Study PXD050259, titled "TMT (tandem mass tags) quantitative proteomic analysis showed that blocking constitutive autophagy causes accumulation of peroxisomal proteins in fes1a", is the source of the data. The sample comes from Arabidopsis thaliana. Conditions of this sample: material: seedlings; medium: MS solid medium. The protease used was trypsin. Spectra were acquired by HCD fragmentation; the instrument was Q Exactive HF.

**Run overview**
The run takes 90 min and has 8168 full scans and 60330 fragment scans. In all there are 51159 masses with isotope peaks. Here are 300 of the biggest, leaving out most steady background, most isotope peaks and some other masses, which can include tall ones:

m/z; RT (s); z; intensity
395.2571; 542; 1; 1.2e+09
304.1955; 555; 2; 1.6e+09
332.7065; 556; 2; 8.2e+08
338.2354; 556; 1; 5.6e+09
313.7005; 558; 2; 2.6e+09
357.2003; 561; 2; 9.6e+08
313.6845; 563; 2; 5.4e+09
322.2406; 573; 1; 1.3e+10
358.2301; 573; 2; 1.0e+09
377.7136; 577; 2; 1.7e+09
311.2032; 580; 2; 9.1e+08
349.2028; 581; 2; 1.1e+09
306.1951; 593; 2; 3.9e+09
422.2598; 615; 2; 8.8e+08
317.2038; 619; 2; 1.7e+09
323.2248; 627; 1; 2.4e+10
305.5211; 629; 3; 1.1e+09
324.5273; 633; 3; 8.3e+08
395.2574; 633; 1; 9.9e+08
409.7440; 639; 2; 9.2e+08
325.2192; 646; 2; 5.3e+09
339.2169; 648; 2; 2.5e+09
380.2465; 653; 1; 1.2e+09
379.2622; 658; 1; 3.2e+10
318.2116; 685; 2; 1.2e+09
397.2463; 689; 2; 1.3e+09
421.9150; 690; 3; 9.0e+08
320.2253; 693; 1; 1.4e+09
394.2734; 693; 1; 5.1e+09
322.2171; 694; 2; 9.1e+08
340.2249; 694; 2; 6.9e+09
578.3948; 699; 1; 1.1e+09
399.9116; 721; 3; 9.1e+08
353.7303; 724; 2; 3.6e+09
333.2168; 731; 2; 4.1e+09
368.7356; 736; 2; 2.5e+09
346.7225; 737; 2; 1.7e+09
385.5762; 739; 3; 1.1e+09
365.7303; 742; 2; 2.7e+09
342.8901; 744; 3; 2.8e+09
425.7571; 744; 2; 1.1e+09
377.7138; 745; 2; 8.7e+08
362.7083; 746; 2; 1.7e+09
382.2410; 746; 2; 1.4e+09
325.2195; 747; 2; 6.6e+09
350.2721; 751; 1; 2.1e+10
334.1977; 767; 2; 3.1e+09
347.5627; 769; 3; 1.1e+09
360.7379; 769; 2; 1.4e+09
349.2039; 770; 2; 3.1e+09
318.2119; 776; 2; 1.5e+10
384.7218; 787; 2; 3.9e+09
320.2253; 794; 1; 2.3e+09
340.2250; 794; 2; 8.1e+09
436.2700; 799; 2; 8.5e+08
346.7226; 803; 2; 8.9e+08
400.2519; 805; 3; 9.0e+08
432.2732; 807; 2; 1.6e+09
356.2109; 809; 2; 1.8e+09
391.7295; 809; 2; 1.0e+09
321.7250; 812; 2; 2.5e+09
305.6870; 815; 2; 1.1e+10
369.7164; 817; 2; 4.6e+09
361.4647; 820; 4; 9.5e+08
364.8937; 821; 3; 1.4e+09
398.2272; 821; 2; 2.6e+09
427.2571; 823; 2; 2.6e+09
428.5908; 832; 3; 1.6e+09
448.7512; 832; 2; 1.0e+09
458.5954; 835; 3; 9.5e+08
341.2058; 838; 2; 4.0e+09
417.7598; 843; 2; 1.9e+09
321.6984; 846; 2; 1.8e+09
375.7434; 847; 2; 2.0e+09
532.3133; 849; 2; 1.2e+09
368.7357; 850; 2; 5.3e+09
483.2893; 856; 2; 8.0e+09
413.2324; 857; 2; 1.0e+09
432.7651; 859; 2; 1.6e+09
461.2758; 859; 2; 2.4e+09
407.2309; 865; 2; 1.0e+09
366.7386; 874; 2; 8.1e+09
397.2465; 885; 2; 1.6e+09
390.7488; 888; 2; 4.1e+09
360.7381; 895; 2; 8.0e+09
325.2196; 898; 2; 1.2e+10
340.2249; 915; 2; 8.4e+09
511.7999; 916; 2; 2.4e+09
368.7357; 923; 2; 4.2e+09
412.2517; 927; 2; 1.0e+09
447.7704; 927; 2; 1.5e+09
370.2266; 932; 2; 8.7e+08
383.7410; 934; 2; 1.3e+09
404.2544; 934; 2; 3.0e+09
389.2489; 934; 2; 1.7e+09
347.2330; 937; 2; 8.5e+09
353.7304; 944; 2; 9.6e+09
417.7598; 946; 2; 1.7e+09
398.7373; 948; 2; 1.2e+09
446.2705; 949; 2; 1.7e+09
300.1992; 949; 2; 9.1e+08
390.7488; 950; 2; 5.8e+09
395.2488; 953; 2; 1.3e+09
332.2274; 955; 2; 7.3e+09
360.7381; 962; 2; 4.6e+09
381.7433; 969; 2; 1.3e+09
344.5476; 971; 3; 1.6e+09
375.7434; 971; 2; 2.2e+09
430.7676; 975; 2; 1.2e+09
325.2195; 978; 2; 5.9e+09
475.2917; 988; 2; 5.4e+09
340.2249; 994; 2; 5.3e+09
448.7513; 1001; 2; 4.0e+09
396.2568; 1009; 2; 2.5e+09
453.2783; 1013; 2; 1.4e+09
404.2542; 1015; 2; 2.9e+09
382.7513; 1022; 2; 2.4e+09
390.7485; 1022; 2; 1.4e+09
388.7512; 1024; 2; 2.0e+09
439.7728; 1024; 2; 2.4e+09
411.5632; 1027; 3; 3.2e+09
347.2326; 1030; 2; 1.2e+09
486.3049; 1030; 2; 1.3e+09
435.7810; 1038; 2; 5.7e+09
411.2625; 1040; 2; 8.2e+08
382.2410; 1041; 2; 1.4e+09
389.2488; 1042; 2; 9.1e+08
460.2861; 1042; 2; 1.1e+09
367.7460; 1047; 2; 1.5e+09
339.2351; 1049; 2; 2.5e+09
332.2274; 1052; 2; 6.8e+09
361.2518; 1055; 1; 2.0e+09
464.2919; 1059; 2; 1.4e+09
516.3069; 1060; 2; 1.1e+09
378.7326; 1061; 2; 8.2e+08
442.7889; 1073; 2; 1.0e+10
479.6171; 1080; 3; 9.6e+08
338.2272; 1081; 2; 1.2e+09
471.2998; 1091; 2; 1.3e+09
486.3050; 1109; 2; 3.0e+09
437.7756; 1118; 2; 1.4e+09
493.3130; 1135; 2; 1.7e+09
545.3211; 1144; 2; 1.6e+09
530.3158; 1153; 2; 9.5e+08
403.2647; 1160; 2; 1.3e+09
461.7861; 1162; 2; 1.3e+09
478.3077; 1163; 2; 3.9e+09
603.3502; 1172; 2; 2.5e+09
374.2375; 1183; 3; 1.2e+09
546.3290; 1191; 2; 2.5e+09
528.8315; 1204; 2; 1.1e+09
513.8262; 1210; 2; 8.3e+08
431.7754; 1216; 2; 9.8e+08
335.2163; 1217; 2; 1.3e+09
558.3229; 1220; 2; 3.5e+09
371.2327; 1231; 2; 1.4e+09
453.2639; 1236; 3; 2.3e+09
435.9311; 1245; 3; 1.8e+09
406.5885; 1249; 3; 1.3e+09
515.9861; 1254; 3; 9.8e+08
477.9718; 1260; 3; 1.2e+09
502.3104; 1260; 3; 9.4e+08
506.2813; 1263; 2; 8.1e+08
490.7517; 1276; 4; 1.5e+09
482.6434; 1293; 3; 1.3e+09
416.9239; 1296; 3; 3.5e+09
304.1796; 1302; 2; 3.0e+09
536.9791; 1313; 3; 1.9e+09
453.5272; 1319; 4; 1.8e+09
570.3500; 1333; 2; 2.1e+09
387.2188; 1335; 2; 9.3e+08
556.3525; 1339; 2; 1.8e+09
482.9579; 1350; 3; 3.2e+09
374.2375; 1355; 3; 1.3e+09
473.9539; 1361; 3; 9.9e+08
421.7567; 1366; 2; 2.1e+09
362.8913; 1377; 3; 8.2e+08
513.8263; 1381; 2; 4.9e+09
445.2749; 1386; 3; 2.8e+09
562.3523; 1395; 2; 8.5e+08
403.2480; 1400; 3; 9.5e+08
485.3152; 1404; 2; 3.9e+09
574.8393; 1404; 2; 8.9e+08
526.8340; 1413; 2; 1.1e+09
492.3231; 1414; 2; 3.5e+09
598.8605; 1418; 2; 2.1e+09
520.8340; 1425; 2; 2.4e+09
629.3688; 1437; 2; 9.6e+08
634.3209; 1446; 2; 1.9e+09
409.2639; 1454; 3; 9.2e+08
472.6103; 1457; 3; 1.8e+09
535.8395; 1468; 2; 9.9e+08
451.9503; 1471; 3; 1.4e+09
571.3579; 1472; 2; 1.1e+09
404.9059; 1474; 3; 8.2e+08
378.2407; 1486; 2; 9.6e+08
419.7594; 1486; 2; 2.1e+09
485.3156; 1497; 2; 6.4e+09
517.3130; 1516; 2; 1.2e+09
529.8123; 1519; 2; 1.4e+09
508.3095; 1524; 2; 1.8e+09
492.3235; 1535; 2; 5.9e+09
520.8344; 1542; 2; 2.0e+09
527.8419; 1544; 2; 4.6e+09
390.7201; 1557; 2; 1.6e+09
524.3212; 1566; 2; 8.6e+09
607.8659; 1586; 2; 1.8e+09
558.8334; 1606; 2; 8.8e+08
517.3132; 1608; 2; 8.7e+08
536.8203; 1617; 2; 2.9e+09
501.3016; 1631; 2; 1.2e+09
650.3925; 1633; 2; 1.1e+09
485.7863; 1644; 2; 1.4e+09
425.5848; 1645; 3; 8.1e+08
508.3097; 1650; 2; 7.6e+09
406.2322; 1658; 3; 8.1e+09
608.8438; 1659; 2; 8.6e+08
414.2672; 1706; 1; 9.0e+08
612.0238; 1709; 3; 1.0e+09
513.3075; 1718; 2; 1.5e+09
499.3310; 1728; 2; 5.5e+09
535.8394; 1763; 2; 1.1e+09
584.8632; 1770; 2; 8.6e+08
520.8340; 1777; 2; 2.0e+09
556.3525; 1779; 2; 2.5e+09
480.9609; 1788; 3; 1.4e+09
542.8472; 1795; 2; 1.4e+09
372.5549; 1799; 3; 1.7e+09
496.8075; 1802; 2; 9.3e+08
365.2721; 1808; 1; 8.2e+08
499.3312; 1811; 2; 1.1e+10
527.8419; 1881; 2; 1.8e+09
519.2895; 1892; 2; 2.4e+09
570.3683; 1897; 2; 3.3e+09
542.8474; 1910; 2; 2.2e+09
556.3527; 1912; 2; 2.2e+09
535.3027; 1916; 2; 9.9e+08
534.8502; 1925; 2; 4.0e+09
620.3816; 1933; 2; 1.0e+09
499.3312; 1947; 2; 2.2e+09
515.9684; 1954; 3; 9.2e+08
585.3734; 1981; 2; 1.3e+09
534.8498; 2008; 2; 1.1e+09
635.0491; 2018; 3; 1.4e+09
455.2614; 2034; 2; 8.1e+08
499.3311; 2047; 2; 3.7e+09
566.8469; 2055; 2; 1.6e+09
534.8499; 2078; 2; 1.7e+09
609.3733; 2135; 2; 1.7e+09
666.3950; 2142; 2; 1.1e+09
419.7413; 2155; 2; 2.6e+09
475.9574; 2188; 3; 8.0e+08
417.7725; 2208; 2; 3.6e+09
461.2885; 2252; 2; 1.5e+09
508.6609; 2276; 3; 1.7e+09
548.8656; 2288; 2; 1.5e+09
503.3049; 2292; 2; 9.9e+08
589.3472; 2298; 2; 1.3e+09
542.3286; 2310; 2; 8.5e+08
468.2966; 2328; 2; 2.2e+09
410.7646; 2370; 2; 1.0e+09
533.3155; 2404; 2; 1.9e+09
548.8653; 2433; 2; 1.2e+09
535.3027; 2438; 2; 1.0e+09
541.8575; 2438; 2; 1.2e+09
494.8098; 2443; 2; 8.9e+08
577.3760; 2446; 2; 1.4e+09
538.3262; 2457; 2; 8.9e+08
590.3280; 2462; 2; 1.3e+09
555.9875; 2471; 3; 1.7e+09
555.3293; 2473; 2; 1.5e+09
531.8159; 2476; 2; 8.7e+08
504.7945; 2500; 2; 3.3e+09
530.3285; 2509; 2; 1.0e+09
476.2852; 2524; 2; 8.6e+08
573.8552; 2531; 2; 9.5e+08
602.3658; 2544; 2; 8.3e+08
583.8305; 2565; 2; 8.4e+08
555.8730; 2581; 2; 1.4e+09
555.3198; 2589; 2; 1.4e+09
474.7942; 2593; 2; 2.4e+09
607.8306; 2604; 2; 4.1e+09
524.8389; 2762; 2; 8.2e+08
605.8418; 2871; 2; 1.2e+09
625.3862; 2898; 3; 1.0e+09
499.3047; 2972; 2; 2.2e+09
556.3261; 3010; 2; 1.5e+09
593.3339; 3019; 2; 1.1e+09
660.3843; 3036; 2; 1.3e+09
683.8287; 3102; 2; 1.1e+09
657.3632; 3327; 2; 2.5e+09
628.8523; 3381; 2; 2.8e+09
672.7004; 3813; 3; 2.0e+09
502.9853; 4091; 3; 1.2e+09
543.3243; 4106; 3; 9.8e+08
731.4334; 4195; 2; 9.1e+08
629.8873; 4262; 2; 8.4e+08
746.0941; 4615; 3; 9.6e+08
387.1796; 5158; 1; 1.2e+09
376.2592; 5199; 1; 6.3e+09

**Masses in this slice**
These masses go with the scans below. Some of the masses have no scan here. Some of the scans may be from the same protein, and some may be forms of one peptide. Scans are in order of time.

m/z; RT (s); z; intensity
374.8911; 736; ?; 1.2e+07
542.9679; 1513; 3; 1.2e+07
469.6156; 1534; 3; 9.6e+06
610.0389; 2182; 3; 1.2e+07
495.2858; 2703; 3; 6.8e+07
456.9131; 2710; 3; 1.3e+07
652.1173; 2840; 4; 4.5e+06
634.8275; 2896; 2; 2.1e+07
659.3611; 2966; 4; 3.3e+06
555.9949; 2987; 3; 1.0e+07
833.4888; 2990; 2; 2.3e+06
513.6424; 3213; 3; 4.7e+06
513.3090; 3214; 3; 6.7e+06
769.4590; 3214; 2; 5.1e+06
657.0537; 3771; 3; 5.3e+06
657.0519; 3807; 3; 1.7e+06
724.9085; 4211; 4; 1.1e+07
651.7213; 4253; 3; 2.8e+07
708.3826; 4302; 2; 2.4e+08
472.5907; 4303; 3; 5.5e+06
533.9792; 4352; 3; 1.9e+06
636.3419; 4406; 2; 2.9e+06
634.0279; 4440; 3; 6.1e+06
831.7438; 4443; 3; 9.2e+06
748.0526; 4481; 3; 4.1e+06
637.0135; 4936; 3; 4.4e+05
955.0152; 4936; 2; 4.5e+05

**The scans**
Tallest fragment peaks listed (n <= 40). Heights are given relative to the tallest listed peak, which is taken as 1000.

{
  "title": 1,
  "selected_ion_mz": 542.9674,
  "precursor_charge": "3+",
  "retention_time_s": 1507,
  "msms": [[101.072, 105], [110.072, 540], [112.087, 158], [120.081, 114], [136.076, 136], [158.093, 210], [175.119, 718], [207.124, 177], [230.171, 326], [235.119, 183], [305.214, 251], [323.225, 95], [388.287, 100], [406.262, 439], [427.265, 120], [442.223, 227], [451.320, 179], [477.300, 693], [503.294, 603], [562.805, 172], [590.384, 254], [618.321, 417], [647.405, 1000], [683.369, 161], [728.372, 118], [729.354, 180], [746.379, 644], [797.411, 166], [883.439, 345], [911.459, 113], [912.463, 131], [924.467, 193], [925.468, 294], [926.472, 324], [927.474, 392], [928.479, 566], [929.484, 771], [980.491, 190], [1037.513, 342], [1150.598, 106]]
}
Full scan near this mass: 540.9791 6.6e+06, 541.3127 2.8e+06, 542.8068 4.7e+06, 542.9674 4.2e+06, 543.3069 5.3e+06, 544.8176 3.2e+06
Top hit: (tmtpro)-TALGPHQDLQSR
Certainty: 99%
Protein: Protein CLMP1 (CLMP1, O48802)
Identified fragments:
mz,ion
647.405,b4
175.119,y1
477.300,b2
746.379,y6
503.294,y4
110.072,immonium H
406.262,b1
618.321,y5
883.439,y7
1037.513,y9
590.384,b3
305.214,cleaved tag
442.223,y7++
158.093,y1-NH3
980.491,y8
235.119,internal PH
729.354,y6-NH3
207.124,internal PH-CO
562.805,b8++
112.087,immonium R-NH3
728.372,y6-H2O
1150.598,y10
101.072,immonium Q

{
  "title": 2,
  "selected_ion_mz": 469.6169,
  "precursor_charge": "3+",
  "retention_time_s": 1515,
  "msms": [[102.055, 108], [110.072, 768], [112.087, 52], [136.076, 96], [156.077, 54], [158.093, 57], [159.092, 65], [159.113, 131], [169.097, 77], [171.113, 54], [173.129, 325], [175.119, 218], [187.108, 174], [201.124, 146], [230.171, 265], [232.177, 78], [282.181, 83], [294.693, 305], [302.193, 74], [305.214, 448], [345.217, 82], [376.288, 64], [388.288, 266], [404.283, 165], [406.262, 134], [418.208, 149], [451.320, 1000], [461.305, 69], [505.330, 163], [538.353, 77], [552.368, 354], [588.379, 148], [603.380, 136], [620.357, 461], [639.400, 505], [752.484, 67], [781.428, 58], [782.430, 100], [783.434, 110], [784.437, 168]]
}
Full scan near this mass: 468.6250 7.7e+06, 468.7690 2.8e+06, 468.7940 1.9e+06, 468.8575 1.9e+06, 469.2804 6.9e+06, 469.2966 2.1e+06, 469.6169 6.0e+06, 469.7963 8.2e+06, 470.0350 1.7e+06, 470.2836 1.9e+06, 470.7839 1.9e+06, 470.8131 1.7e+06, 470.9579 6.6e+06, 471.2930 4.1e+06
Top hit: (tmtpro)-VTDPTHK(tmtpro) as its M+1 isotope
Certainty: 99%
Protein: Low-temperature-induced 65 kDa protein (LTI65, Q04980)
Identified fragments:
mz,ion
451.320,y1
110.072,immonium H
620.357,b3
305.214,cleaved tag
294.693,y2++
404.283,b1
505.330,b2
588.379,y2
345.217,y3++
376.288,a1

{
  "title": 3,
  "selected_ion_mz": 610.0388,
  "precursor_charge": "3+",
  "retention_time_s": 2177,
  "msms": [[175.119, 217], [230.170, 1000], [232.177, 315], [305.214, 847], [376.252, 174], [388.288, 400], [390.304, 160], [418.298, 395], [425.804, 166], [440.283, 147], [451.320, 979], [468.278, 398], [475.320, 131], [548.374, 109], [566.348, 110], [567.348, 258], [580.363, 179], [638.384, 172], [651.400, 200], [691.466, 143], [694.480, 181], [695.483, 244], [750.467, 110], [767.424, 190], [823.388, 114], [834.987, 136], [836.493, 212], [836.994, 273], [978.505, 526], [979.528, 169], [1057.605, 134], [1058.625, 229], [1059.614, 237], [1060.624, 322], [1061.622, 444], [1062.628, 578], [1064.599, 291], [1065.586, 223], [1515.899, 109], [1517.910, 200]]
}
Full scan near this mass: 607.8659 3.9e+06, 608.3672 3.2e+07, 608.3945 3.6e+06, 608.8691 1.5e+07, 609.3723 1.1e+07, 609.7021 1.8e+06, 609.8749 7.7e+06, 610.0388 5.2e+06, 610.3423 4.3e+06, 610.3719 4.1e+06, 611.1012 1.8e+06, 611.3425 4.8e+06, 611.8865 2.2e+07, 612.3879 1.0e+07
Top hit: (tmtpro)-LK(tmtpro)PGEEDK(tmtpro)
Certainty: 95%
Protein: Low-temperature-induced 65 kDa protein (LTI65, Q04980)
Identified fragments:
mz,ion
451.320,y1
305.214,cleaved tag
978.505,y6
418.298,b1
425.804,b2++
390.304,a1
566.348,y2

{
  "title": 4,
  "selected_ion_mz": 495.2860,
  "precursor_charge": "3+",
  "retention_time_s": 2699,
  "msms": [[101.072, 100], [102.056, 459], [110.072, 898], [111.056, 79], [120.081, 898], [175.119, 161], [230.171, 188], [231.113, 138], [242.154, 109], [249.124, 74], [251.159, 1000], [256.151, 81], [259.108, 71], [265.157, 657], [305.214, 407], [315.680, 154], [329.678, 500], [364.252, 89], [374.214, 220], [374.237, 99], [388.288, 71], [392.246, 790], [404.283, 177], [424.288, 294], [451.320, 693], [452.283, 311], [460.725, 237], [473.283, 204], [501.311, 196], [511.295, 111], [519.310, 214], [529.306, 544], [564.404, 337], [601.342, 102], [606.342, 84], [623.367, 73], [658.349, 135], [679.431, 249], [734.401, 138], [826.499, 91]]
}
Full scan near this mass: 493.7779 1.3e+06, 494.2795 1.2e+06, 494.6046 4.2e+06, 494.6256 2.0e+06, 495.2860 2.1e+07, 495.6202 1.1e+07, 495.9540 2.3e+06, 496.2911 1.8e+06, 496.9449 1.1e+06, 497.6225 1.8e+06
Top hit: (tmtpro)-SHEFDLK(tmtpro)
Certainty: 99%
Protein: Low-temperature-induced 65 kDa protein (LTI65, Q04980) (or a close relative)
Identified fragments:
mz,ion
110.072,immonium H
120.081,immonium F
392.246,b1
451.320,y1
265.157,b2++
529.306,b2
329.678,b3++
102.056,immonium E
305.214,cleaved tag
564.404,y2
679.431,y3
460.725,b5++
501.311,a2
658.349,b3
511.295,b2-H2O
826.499,y4
364.252,a1
256.151,b2-H2O++

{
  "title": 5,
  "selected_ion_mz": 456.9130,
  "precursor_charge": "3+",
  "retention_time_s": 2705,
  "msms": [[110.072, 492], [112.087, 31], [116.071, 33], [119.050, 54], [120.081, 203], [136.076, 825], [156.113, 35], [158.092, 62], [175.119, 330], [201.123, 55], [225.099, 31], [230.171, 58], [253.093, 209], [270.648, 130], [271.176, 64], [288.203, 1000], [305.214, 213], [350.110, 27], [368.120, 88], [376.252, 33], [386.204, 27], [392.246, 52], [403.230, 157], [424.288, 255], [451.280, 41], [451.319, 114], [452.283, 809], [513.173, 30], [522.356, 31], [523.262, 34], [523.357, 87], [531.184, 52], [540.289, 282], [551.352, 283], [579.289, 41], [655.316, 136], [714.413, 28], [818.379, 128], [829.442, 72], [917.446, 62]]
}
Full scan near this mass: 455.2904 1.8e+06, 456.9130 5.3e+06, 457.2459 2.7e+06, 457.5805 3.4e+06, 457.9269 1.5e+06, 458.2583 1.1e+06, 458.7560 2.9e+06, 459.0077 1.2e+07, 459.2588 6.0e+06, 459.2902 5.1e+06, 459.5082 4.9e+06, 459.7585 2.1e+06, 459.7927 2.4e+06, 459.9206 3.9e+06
Top hit: (tmtpro)-FVYDHDIR
Certainty: 99%
Protein: Protein CLMP1 (CLMP1, O48802)
Identified fragments:
mz,ion
288.203,y2
136.076,immonium Y
452.283,b1
110.072,immonium H
175.119,y1
551.352,b2
540.289,y4
424.288,a1
305.214,cleaved tag
253.093,internal DH
120.081,immonium F
403.230,y3
655.316,y5
270.648,y4++
818.379,y6
368.120,internal DHD
523.357,a2
829.442,b4
271.176,y2-NH3
917.446,y7
158.092,y1-NH3
531.184,internal YDHD
523.262,y4-NH3
112.087,immonium R-NH3
225.099,internal DH-CO
714.413,b3
386.204,y3-NH3

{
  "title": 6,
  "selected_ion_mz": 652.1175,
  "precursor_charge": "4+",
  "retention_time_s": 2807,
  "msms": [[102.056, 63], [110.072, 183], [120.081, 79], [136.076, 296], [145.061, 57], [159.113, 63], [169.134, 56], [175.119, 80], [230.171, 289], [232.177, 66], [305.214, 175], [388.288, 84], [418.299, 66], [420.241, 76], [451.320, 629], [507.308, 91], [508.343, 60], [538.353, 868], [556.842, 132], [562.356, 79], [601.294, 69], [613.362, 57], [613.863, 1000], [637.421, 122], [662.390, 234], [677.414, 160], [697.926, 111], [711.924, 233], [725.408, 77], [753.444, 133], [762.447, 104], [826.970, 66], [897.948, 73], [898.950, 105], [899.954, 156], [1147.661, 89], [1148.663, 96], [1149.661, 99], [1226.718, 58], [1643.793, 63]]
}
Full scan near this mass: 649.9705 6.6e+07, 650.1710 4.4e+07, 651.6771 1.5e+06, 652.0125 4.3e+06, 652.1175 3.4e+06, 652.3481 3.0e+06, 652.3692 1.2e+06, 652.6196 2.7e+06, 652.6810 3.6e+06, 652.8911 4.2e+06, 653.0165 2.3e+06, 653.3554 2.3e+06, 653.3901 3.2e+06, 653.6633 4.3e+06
Top hit: (tmtpro)-VERPQVVNPVTEN(deam)GGSVSK(tmtpro)
Certainty: 85%
Runners-up: (tmtpro)-VERPQVVNPVTENGGSVSK(tmtpro) as its M+1 isotope 5%
A deamidated peptide is hard to tell from a heavier isotope of the unmodified one.
Protein: Protein CLMP1 (CLMP1, O48802)
Identified fragments, taking the likeliest candidate:
mz,ion
613.863,b8++
538.353,y2
451.320,y1
662.390,b9++
711.924,b10++
305.214,cleaved tag
753.444,b11-H2O++
556.842,b7++
637.421,y3
762.447,b11++
507.308,b6++
826.970,b12++
102.056,immonium E
1226.718,b8
145.061,internal GS

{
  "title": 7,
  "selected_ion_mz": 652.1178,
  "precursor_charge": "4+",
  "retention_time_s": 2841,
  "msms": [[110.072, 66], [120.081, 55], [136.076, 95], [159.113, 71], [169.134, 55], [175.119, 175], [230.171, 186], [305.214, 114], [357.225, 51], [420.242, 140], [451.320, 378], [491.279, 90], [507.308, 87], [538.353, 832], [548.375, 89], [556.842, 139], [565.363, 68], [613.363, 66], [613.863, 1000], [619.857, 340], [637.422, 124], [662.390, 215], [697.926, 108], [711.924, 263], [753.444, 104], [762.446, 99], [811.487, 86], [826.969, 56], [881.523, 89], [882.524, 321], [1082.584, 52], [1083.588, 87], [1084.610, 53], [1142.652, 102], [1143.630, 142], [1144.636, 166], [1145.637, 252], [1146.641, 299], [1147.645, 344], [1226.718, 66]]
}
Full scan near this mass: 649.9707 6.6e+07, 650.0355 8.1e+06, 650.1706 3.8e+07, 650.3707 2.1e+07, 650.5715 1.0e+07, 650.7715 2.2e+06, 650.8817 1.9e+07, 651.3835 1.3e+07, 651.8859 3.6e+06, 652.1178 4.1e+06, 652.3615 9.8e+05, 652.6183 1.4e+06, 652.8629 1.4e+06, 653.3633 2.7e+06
The same precursor as scan 6. Shared peaks include that scan's b8++, b9++, b10++, b11++, b12++, y1, y2 and y3.
Top hit: (tmtpro)-VERPQVVNPVTEN(deam)GGSVSK(tmtpro)
Certainty: 85%
Runners-up: (tmtpro)-VERPQVVNPVTENGGSVSK(tmtpro) as its M+1 isotope 5%
A deamidated peptide is hard to tell from a heavier isotope of the unmodified one.
Protein: Protein CLMP1 (CLMP1, O48802)
Identified fragments, taking the likeliest candidate:
mz,ion
613.863,b8++
538.353,y2
451.320,y1
711.924,b10++
662.390,b9++
556.842,b7++
637.422,y3
305.214,cleaved tag
753.444,b11-H2O++
762.446,b11++
507.308,b6++
1226.718,b8
826.969,b12++

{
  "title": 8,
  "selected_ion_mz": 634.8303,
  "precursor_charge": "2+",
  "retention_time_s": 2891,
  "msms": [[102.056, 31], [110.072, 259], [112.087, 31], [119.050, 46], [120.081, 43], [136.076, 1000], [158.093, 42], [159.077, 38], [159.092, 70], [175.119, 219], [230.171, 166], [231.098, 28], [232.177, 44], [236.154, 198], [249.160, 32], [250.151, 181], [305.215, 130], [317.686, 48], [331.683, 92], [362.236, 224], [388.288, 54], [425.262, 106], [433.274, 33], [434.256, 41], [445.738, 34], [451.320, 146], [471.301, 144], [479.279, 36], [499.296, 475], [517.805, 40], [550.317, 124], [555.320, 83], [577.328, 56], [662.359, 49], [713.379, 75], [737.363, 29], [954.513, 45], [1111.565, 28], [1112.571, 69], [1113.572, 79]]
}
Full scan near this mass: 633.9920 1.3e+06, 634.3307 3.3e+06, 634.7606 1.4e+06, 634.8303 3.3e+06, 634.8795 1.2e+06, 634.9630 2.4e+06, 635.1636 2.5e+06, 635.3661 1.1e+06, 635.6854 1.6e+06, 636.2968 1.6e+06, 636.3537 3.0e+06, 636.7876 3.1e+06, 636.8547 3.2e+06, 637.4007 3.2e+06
Top hit: (tmtpro)-ESESLWGR as its M+1 isotope
Certainty: 45%
Protein: Photosystem II protein D1 (psbA, P83755), if the peptide is right
Identified fragments:
mz,ion
175.119,y1
305.215,cleaved tag
159.092,immonium W
158.093,y1-NH3
434.256,b1
112.087,immonium R-NH3
102.056,immonium E
737.363,b4

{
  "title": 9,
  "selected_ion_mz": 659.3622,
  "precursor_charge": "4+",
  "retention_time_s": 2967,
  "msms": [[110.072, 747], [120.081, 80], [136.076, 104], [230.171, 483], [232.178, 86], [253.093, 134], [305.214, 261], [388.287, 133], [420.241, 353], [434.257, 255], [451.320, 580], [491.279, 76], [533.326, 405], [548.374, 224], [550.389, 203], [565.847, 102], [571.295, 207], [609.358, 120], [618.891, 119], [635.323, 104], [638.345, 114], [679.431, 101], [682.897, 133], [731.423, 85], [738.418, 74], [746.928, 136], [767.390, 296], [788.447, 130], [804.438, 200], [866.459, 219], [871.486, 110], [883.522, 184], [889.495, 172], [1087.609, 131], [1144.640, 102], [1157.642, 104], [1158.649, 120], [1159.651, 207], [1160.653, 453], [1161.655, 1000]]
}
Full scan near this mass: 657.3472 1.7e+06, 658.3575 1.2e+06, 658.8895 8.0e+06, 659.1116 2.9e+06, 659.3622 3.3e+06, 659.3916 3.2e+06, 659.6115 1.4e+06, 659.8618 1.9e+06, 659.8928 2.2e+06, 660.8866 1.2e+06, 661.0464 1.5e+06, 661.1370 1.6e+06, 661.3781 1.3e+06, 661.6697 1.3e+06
Top hit: (tmtpro)-DLPTGTHDQFSPELSRPK(tmtpro) as its M+1 isotope
Certainty: 99%
Protein: Low-temperature-induced 65 kDa protein (LTI65, Q04980)
Identified fragments:
mz,ion
110.072,immonium H
451.320,y1
533.326,b2
420.241,b1
305.214,cleaved tag
548.374,y2
571.295,b8++
804.438,y11++
889.495,b6
746.928,y10++
253.093,internal HD
682.897,y9++
788.447,b5
609.358,y8++
871.486,b6-H2O
635.323,b9++
565.847,y7++
731.423,b4
120.081,immonium F
738.418,y10-NH3++

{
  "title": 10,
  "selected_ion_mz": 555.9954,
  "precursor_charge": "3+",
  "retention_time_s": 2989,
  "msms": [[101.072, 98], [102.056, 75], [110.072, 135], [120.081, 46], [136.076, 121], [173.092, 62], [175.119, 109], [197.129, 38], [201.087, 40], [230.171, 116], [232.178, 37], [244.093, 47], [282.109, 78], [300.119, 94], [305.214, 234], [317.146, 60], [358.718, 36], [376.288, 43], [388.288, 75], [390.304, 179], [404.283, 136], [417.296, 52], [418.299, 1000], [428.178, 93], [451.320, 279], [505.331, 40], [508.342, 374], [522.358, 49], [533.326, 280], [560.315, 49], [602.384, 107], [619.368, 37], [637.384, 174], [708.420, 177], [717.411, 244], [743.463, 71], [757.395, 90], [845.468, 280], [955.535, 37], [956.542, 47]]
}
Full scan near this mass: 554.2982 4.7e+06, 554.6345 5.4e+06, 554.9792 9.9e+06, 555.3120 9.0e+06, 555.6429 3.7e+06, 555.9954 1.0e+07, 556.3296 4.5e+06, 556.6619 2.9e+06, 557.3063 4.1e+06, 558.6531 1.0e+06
Top hit: (tmtpro)-IPSDQIAEGK(tmtpro)
Certainty: 99%
Protein: Low-temperature-induced 65 kDa protein (LTI65, Q04980)
Identified fragments:
mz,ion
418.299,b1
508.342,y2
845.468,b5
451.320,y1
717.411,b4
305.214,cleaved tag
390.304,a1
708.420,y4
637.384,y3
602.384,b3
101.072,immonium Q
300.119,internal PSD
428.178,internal PSDQ
282.109,internal PSD-H2O
102.056,immonium E
173.092,internal AE-CO
244.093,internal DQ
201.087,internal AE
619.368,y3-H2O

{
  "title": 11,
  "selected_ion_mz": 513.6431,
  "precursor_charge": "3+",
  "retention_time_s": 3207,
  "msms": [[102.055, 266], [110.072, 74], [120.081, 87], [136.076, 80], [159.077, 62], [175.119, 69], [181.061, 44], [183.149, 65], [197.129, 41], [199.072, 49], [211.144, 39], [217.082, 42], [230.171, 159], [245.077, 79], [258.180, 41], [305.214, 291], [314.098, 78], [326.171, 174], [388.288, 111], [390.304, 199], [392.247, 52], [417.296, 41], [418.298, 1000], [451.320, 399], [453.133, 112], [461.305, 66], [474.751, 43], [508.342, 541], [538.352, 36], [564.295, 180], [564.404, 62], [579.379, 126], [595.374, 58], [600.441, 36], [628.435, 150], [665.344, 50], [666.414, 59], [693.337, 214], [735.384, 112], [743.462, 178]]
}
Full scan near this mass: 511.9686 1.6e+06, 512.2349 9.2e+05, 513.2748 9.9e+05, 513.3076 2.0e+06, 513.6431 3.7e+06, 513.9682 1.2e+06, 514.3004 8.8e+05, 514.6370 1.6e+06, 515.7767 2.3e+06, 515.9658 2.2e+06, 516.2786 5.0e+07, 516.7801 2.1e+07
Top hit: (tmtpro)-IPLDESAGK(tmtpro) as its M+1 isotope
Certainty: 99%
Protein: Protein CLMP1 (CLMP1, O48802)
Identified fragments:
mz,ion
418.298,b1
508.342,y2
451.320,y1
305.214,cleaved tag
102.055,immonium E
390.304,a1
743.462,b4
326.171,internal PLD
628.435,b3
579.379,y3
245.077,internal DE
183.149,internal PL-CO
159.077,internal SA
666.414,y4
199.072,internal ES-H2O
217.082,internal ES
211.144,internal PL
600.441,a3

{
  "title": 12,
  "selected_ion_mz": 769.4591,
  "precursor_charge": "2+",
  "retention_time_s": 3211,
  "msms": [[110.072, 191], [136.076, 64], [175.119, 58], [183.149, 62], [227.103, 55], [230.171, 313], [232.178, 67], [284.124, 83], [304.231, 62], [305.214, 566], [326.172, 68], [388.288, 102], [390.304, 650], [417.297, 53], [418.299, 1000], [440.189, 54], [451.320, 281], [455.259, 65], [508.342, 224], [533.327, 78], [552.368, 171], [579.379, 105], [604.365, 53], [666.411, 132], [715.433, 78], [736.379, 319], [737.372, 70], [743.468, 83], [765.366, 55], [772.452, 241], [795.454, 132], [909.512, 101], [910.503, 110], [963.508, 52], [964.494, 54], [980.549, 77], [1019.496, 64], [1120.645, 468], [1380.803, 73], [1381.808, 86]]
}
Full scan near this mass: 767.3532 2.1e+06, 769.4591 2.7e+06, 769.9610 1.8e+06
Top hit: (tmtpro)-IPLDESAGK(tmtpro)
Certainty: 99%
Protein: Protein CLMP1 (CLMP1, O48802)
Identified fragments:
mz,ion
418.299,b1
390.304,a1
305.214,cleaved tag
451.320,y1
508.342,y2
666.411,y4
795.454,y5
579.379,y3
743.468,b4
326.172,internal PLD

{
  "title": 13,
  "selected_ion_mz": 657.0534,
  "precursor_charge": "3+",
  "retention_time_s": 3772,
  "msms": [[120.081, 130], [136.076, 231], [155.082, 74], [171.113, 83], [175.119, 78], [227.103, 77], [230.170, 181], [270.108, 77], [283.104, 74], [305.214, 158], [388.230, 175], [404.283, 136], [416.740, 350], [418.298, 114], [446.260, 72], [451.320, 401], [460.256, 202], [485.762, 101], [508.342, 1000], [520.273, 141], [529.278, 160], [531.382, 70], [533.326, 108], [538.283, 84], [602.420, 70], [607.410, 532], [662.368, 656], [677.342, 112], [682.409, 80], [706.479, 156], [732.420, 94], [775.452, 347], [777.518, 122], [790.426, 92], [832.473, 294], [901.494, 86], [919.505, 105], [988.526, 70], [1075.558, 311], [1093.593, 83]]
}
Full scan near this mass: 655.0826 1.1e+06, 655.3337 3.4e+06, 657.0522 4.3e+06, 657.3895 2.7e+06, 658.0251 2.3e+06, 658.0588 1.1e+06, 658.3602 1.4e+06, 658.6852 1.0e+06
Top hit: (tmtpro)-VEELGSSSVAVVGK(tmtpro)
Certainty: 99%
Protein: Protein CLMP1 (CLMP1, O48802)
Identified fragments:
mz,ion
508.342,y2
662.368,b3
607.410,y3
451.320,y1
775.452,b4
1075.558,b8-H2O
832.473,b5
305.214,cleaved tag
706.479,y4
404.283,b1
777.518,y5
533.326,b2
919.505,b6
901.494,b6-H2O
171.113,internal LG
988.526,b7-H2O

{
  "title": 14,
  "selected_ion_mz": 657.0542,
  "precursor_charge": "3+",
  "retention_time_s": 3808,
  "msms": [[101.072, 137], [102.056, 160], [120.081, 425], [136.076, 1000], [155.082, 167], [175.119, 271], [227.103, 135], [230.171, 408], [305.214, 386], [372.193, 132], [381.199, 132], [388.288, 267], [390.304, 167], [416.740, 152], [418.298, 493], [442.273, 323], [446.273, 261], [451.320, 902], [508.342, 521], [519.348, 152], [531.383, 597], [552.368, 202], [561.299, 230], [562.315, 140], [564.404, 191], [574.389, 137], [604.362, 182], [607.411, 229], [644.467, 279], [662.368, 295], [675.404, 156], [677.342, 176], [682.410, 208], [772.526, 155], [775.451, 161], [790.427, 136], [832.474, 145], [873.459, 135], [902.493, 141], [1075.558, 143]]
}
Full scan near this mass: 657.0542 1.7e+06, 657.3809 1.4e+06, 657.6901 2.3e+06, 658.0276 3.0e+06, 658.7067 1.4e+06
Same precursor as scan 13. Shared peaks include that scan's b3, b4, b5, y1, y2 and y3.
Top hit: (tmtpro)-VEELGSSSVAVVGK(tmtpro)
Certainty: 90%
Protein: Protein CLMP1 (CLMP1, O48802)
Identified fragments:
mz,ion
451.320,y1
508.342,y2
305.214,cleaved tag
662.368,b3
607.411,y3
775.451,b4
102.056,immonium E
832.474,b5
1075.558,b8-H2O

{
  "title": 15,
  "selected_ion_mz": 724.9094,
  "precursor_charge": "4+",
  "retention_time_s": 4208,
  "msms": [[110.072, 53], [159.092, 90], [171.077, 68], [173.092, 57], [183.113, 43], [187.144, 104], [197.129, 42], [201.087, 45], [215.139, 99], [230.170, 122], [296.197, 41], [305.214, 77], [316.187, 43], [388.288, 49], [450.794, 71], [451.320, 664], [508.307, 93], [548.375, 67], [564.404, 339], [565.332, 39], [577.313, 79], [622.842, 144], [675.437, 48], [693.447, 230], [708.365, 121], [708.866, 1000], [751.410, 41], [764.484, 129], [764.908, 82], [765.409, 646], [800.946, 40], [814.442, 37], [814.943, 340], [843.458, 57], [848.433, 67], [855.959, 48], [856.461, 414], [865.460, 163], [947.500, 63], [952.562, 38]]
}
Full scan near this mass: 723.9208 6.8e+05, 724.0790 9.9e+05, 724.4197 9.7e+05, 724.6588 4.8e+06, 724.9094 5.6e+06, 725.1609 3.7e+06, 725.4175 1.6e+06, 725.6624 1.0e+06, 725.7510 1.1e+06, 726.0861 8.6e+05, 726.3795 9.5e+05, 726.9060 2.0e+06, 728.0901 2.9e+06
Top hit: (tmtpro)-YK(tmtpro)DNDGDLVTITSTAELK(tmtpro) as its M+1 isotope
Certainty: 99%
Protein: Protein CLMP1 (CLMP1, O48802)
Identified fragments:
mz,ion
708.866,b7++
451.320,y1
765.409,b8++
856.461,b10-H2O++
814.943,b9++
564.404,y2
693.447,y3
865.460,b10++
622.842,b5++
764.484,y4
187.144,internal TI-CO
215.139,internal TI
508.307,b3++
305.214,cleaved tag
450.794,b2++
173.092,internal TA
675.437,y3-H2O
201.087,internal AE
316.187,internal TIT
197.129,internal TI-H2O
565.332,b4++
952.562,y6

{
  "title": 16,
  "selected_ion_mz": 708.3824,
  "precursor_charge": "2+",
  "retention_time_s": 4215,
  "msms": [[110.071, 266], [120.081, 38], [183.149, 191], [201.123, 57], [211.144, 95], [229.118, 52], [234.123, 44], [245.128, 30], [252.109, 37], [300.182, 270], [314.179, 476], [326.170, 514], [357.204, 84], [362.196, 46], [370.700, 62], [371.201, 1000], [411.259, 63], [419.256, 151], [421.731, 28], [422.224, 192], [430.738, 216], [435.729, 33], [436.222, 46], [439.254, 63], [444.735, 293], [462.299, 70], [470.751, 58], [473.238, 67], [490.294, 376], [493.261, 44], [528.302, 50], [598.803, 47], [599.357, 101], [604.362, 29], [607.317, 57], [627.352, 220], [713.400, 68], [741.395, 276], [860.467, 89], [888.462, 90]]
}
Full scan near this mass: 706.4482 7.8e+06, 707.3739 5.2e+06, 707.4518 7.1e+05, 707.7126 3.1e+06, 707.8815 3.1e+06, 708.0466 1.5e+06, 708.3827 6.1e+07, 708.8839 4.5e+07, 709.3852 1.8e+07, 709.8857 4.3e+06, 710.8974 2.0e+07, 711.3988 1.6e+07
Top hit: (tmtpro)-NAHNFPLDLA
Certainty: 99%
Protein: Photosystem II protein D1 (psbA, P83755)
Identified fragments:
mz,ion
326.170,internal PLD
490.294,b2
444.735,b5++
741.395,b4
110.071,immonium H
627.352,b3
419.256,b1
599.357,a3
888.462,b5
860.467,a5
462.299,a2
713.400,a4
473.238,internal FPLD
439.254,internal PLDL
607.317,b8++
528.302,y5
598.803,b8-NH3++
436.222,b5-NH3++
493.261,b6++
120.081,immonium F
435.729,b5-H2O++

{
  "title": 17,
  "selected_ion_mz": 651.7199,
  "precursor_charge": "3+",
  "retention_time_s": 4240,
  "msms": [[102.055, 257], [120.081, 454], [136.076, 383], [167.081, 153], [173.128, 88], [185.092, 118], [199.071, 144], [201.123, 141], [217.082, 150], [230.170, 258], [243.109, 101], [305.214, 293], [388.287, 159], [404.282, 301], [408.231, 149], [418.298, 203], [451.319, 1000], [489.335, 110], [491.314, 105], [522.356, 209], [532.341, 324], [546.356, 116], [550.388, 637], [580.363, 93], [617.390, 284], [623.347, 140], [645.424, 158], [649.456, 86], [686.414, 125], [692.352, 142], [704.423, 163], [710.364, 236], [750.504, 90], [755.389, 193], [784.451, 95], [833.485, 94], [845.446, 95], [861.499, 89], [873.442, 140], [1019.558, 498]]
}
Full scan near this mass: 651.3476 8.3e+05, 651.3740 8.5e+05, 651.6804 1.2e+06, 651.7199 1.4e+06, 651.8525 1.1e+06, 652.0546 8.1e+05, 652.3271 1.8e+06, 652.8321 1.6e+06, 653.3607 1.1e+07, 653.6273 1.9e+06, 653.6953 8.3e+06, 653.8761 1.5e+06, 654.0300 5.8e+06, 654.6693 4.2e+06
Top hit: (tmtpro)-LAGASEADIATVVK(tmtpro)
Certainty: 99%
Protein: Protein CLMP1 (CLMP1, O48802)
Identified fragments:
mz,ion
451.319,y1
550.388,y2
305.214,cleaved tag
617.390,b4
102.055,immonium E
418.298,b1
704.423,b5
686.414,b5-H2O
546.356,b3
489.335,b2
750.504,y4
649.456,y3

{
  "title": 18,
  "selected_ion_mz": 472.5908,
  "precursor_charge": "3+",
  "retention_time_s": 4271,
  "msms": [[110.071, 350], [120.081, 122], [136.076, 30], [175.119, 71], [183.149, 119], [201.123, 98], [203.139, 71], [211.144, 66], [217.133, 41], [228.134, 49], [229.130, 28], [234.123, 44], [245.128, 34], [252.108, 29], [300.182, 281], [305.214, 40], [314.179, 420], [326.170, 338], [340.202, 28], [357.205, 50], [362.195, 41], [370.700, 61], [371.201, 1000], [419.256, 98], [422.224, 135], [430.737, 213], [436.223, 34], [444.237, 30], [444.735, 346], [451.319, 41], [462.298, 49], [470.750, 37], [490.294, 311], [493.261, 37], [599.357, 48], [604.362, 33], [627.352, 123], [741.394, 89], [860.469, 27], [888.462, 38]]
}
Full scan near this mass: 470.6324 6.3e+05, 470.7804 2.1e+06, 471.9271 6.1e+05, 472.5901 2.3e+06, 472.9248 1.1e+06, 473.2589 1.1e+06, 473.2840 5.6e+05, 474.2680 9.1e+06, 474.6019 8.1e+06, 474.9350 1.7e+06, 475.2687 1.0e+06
Same neutral mass as scan 16, at another charge. Recurring here: that scan's b1, b2, b3, b4, b5, b5++ and b6++.
Top hit: (tmtpro)-NAHNFPLDLA
Certainty: 99%
Protein: Photosystem II protein D1 (psbA, P83755)
Identified fragments:
mz,ion
371.201,b4++
314.179,b3++
110.071,immonium H
444.735,b5++
326.170,internal PLD
490.294,b2
627.352,b3
120.081,immonium F
183.149,internal PL-CO
419.256,b1
741.394,b4
203.139,y2
211.144,internal PL
462.298,a2
599.357,a3
217.133,internal FP-CO
362.195,b4-H2O++
305.214,cleaved tag
888.462,b5
493.261,b6++
245.128,internal FP
436.223,b5-NH3++
252.108,internal HN
860.469,a5

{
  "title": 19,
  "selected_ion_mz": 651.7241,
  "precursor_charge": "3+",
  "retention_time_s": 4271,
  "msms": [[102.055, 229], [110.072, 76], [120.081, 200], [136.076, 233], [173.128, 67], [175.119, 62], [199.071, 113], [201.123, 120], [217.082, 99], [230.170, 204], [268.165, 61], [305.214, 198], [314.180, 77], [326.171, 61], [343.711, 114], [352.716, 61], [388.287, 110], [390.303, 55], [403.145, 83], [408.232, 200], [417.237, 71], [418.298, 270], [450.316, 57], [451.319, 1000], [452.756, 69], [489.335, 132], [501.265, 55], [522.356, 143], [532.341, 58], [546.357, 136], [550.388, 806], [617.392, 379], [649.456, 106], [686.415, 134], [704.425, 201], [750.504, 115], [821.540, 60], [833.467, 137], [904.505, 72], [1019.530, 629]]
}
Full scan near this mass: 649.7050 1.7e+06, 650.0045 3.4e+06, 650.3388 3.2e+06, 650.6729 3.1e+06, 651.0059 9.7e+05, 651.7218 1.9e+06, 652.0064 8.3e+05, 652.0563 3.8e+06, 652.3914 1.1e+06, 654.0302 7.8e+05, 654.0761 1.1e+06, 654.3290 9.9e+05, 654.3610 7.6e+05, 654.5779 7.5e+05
The same precursor as scan 17. Shared peaks include scan 17's b2, b3, b4, b5, y1, y2, y3 and y4.
Top hit: (tmtpro)-LAGASEADIATVVK(tmtpro)
Certainty: 99%
Protein: Protein CLMP1 (CLMP1, O48802)
Identified fragments:
mz,ion
451.319,y1
550.388,y2
1019.530,b8
617.392,b4
418.298,b1
102.055,immonium E
704.425,b5
305.214,cleaved tag
833.467,b6
546.357,b3
686.415,b5-H2O
489.335,b2
201.123,internal TV
750.504,y4
199.071,internal SE-H2O
649.456,y3
217.082,internal SE
403.145,internal SEAD
904.505,b7
173.128,internal TV-CO
821.540,y5
390.303,a1

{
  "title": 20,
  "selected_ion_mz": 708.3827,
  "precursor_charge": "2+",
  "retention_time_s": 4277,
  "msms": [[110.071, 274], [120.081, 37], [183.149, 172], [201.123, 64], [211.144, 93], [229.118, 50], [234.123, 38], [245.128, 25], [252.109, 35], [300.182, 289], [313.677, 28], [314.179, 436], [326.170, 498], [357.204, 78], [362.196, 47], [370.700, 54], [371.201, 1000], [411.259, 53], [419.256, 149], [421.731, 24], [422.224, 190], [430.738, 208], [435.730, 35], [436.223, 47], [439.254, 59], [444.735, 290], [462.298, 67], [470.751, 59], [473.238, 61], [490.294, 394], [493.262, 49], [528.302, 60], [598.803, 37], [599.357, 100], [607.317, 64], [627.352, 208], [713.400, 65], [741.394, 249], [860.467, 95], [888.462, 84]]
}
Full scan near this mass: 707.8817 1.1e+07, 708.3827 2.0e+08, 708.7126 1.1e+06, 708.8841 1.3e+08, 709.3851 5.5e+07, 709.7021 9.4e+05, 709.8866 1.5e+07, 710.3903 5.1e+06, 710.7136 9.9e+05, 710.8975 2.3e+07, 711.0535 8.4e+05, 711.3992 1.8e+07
Same neutral mass as scan 18, at another charge and at about the same time. The peaks in common include scan 18's b1, b2, b3, b4, b5, b5++ and b6++.
Top hit: (tmtpro)-NAHNFPLDLA
Certainty: 99%
Protein: Photosystem II protein D1 (psbA, P83755)
Identified fragments:
mz,ion
326.170,internal PLD
490.294,b2
444.735,b5++
110.071,immonium H
741.394,b4
627.352,b3
419.256,b1
599.357,a3
860.467,a5
888.462,b5
462.298,a2
713.400,a4
607.317,b8++
473.238,internal FPLD
528.302,y5
439.254,internal PLDL
493.262,b6++
436.223,b5-NH3++
598.803,b8-NH3++
120.081,immonium F
435.730,b5-H2O++

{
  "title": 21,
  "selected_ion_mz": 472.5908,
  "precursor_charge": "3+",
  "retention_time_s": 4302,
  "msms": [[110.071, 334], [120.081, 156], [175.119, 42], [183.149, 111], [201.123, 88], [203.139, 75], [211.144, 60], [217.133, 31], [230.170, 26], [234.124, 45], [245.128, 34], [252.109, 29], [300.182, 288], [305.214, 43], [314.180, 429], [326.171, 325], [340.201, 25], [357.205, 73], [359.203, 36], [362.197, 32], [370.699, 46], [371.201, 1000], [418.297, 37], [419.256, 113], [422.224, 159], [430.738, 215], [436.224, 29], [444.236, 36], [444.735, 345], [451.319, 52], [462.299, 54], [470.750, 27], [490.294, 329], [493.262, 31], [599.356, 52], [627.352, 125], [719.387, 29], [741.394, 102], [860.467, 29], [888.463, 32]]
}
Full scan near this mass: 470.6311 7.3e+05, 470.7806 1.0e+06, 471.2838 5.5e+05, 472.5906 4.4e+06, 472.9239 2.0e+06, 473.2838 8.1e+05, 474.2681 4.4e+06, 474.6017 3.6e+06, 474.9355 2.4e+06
The same precursor as scan 18. Shared peaks include that scan's b3, b3++, b4, b4++, b5, b5++, b6++ and y2.
Top hit: (tmtpro)-NAHNFPLDLA
Certainty: 99%
Protein: Photosystem II protein D1 (psbA, P83755)
Identified fragments:
mz,ion
371.201,b4++
314.180,b3++
444.735,b5++
110.071,immonium H
490.294,b2
326.171,internal PLD
120.081,immonium F
627.352,b3
419.256,b1
183.149,internal PL-CO
741.394,b4
203.139,y2
211.144,internal PL
462.299,a2
599.356,a3
305.214,cleaved tag
245.128,internal FP
888.463,b5
362.197,b4-H2O++
217.133,internal FP-CO
493.262,b6++
252.109,internal HN
860.467,a5
436.224,b5-NH3++

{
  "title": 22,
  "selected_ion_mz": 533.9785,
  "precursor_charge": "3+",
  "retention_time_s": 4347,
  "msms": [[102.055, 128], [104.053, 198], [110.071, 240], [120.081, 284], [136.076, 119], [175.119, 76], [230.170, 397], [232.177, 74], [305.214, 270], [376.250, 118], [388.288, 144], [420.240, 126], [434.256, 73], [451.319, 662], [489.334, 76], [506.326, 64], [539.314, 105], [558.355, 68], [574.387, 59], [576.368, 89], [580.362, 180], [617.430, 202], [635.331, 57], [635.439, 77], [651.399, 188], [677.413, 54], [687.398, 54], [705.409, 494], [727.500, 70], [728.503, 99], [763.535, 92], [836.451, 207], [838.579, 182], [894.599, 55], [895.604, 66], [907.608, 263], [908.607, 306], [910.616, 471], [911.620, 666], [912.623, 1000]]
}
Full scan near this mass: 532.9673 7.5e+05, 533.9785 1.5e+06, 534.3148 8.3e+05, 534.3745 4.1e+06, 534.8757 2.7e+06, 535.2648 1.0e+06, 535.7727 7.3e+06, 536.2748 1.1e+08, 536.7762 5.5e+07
Top hit: (tmtpro)-ALSEMIAEK(tmtpro)
Certainty: 99%
Protein: Low-temperature-induced 65 kDa protein (LTI65, Q04980)
Identified fragments:
mz,ion
451.319,y1
705.409,b4
305.214,cleaved tag
836.451,b5
104.053,immonium M
651.399,y3
580.362,y2
102.055,immonium E
376.250,b1
576.368,b3
489.334,b2
558.355,b3-H2O
677.413,a4
687.398,b4-H2O

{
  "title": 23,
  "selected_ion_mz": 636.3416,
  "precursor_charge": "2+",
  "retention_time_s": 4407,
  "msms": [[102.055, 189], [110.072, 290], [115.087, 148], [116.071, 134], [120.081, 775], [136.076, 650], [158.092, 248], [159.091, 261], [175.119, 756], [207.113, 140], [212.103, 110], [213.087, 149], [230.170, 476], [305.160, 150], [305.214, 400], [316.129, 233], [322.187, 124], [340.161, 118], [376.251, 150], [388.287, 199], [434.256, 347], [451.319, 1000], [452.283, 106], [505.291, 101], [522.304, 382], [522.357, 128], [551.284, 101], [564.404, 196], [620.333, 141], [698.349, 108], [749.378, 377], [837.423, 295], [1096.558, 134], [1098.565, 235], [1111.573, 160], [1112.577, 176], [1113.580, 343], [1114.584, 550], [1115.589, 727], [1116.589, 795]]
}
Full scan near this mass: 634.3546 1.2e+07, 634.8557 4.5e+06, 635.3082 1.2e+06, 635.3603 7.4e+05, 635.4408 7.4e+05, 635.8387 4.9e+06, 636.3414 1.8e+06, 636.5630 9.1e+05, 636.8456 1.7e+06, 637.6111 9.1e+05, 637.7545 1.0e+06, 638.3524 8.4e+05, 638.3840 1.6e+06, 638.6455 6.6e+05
Top hit: (tmtpro)-EWELSFR as its M+1 isotope
Certainty: 95%
Protein: Photosystem II protein D1 (psbA, P83755)
Identified fragments:
mz,ion
120.081,immonium F
175.119,y1
305.214,cleaved tag
522.304,y4
749.378,b3
434.256,b1
837.423,y6
159.091,immonium W
158.092,y1-NH3
102.055,immonium E
305.160,y2-NH3
620.333,b2
1096.558,b6
322.187,y2

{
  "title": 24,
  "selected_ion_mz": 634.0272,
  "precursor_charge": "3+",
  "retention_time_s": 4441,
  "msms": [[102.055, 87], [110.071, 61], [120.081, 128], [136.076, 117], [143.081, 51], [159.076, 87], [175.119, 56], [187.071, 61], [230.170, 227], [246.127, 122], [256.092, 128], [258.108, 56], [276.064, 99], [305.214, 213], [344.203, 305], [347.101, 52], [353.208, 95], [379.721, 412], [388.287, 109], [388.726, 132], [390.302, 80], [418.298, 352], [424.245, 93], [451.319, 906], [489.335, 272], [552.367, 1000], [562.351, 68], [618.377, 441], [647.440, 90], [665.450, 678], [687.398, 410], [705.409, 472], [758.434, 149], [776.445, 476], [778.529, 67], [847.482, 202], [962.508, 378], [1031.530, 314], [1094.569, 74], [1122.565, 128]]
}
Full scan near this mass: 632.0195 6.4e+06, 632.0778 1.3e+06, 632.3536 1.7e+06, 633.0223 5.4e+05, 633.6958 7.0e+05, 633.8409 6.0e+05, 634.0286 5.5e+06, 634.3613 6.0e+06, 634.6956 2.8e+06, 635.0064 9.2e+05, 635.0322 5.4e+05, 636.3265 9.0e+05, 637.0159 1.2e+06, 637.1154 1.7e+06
Top hit: (tmtpro)-LAESAADC(cam)ILTK(tmtpro)
Certainty: 99%
Protein: Protein CLMP1 (CLMP1, O48802)
Identified fragments:
mz,ion
552.367,y2
451.319,y1
665.450,y3
776.445,b5
705.409,b4
618.377,b3
687.398,b4-H2O
962.508,b7
418.298,b1
489.335,b2
305.214,cleaved tag
847.482,b6
758.434,b5-H2O
276.064,internal DC(cam)
647.440,y3-H2O
102.055,immonium E
159.076,internal SA
390.302,a1
778.529,y4
187.071,internal AD
258.108,internal AAD
347.101,internal ADC(cam)
143.081,internal AA

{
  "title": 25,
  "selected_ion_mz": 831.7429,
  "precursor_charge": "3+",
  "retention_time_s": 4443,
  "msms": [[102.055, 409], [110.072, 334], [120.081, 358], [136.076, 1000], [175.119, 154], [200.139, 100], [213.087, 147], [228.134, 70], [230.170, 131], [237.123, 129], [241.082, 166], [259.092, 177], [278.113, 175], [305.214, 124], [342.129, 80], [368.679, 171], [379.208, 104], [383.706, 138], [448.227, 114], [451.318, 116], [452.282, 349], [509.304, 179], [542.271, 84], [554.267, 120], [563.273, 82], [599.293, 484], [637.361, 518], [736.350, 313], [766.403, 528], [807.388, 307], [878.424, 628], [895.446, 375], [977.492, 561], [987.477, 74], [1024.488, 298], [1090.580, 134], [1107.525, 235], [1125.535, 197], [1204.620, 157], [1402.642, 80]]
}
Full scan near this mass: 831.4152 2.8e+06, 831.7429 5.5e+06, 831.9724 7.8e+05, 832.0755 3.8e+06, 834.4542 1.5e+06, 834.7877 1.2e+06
Top hit: (tmtpro)-FGQEEETYNIVAAHGYFGR as its M+1 isotope
Certainty: 99%
Protein: Photosystem II protein D1 (psbA, P83755)
Identified fragments:
mz,ion
136.076,immonium Y
878.424,y8
977.492,y9
766.403,b4
637.361,b3
599.293,y5
102.055,immonium E
895.446,b5
120.081,immonium F
452.282,b1
110.072,immonium H
736.350,y6
807.388,y7
1024.488,b6
1107.525,b7-H2O
1125.535,b7
509.304,b2
259.092,internal EE
278.113,internal YN
368.679,y6++
241.082,internal EE-H2O
1204.620,y11
175.119,y1
1090.580,y10
305.214,cleaved tag
379.208,y3
200.139,internal NI-CO
542.271,y4
1402.642,b9
228.134,internal NI

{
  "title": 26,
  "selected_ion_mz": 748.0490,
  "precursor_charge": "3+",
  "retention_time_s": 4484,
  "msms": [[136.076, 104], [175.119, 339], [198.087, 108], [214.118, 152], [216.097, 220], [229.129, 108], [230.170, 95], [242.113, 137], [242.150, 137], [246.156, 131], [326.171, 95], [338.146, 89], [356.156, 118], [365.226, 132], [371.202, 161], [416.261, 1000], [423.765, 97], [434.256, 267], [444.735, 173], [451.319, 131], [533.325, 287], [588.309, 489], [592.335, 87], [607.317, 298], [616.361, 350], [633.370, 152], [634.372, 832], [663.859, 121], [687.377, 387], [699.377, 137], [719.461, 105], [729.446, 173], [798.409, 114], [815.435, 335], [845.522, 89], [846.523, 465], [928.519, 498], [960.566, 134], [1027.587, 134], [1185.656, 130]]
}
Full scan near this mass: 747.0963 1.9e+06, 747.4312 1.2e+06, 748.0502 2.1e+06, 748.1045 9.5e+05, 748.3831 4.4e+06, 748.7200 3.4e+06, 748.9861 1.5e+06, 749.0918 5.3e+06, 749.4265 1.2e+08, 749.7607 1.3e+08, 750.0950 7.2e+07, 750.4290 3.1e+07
Top hit: (tmtpro)-NAHNFPLDLAAVEAPSTNG
Certainty: 90%
Protein: Photosystem II protein D1 (psbA, P83755)
Identified fragments:
mz,ion
607.317,b8++
444.735,b5++
371.202,b4++
699.377,b10++
663.859,b9++

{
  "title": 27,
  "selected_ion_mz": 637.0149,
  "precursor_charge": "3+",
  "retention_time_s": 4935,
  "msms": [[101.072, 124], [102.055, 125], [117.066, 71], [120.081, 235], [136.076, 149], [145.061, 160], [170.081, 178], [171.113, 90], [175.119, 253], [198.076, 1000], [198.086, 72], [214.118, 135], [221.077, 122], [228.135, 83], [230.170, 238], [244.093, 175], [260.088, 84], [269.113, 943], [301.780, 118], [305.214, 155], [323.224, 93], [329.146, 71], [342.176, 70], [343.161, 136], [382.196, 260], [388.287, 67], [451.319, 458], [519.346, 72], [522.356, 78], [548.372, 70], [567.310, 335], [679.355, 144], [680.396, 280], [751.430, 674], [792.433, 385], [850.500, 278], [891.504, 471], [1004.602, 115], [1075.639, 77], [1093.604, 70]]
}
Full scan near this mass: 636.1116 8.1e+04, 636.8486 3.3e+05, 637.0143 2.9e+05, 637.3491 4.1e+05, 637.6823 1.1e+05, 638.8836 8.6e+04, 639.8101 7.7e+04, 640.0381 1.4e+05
Top hit: (tmtpro)-FDLAVQDVNVLLGSD
Certainty: 90%
Protein: Protein CLMP1 (CLMP1, O48802)
Identified fragments:
mz,ion
751.430,b4
567.310,b2
680.396,b3
850.500,b5
120.081,immonium F
305.214,cleaved tag
343.161,internal VQD
101.072,immonium Q
221.077,y2
260.088,y3-H2O
329.146,internal DVN

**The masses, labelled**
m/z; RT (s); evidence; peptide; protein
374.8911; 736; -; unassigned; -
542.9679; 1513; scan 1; (tmtpro)-TALGPHQDLQSR; CLMP1
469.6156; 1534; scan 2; (tmtpro)-VTDPTHK(tmtpro) as its M+1 isotope; LTI65
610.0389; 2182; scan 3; (tmtpro)-LK(tmtpro)PGEEDK(tmtpro); LTI65
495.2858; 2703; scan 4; (tmtpro)-SHEFDLK(tmtpro); LTI65 (or a close relative)
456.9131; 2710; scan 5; (tmtpro)-FVYDHDIR; CLMP1
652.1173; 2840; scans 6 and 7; (tmtpro)-VERPQVVNPVTEN(deam)GGSVSK(tmtpro); CLMP1
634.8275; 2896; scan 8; (tmtpro)-ESESLWGR as its M+1 isotope (only a guess); psbA, if the peptide is right
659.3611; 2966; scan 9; (tmtpro)-DLPTGTHDQFSPELSRPK(tmtpro) as its M+1 isotope; LTI65
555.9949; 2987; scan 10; (tmtpro)-IPSDQIAEGK(tmtpro); LTI65
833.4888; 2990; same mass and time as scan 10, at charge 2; (tmtpro)-IPSDQIAEGK(tmtpro); LTI65
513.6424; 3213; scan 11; (tmtpro)-IPLDESAGK(tmtpro) as its M+1 isotope; CLMP1
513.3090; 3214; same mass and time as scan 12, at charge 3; (tmtpro)-IPLDESAGK(tmtpro); CLMP1
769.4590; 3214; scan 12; (tmtpro)-IPLDESAGK(tmtpro); CLMP1
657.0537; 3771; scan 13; (tmtpro)-VEELGSSSVAVVGK(tmtpro); CLMP1
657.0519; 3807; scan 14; (tmtpro)-VEELGSSSVAVVGK(tmtpro); CLMP1
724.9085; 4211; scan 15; (tmtpro)-YK(tmtpro)DNDGDLVTITSTAELK(tmtpro) as its M+1 isotope; CLMP1
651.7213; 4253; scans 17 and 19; (tmtpro)-LAGASEADIATVVK(tmtpro); CLMP1
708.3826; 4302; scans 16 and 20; (tmtpro)-NAHNFPLDLA; psbA
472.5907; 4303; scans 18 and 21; (tmtpro)-NAHNFPLDLA; psbA
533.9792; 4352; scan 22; (tmtpro)-ALSEMIAEK(tmtpro); LTI65
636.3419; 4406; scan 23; (tmtpro)-EWELSFR as its M+1 isotope; psbA
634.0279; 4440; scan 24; (tmtpro)-LAESAADC(cam)ILTK(tmtpro); CLMP1
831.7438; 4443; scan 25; (tmtpro)-FGQEEETYNIVAAHGYFGR as its M+1 isotope; psbA
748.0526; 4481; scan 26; (tmtpro)-NAHNFPLDLAAVEAPSTNG; psbA
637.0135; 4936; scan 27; (tmtpro)-FDLAVQDVNVLLGSD; CLMP1
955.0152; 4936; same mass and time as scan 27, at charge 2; (tmtpro)-FDLAVQDVNVLLGSD; CLMP1

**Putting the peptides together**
- Scans 1, 5, 6, 7, 11, 12, 13, 14, 15, 17, 19, 24 and 27: 9 peptides of Protein CLMP1 (CLMP1, O48802). These scans cover residues 141-155, 170-181, 231-249, 269-282, 295-302, 333-362, 527-535 and 718-731 of its 751 residues.
- Scans 2, 3, 4, 9, 10 and 22: 6 peptides of Low-temperature-induced 65 kDa protein (LTI65, Q04980). These scans cover residues 253-259, 298-304, 344-361, 494-510 and 534-543 of its 619 residues. 1 of the peptides could also come from a close relative.
- Scans 16, 18, 20, 21, 23, 25 and 26: 4 peptides of Photosystem II protein D1 (psbA, P83755). These scans cover residues 130-136, 239-257 and 335-353 of its 353 residues. Scan 8 may belong here too.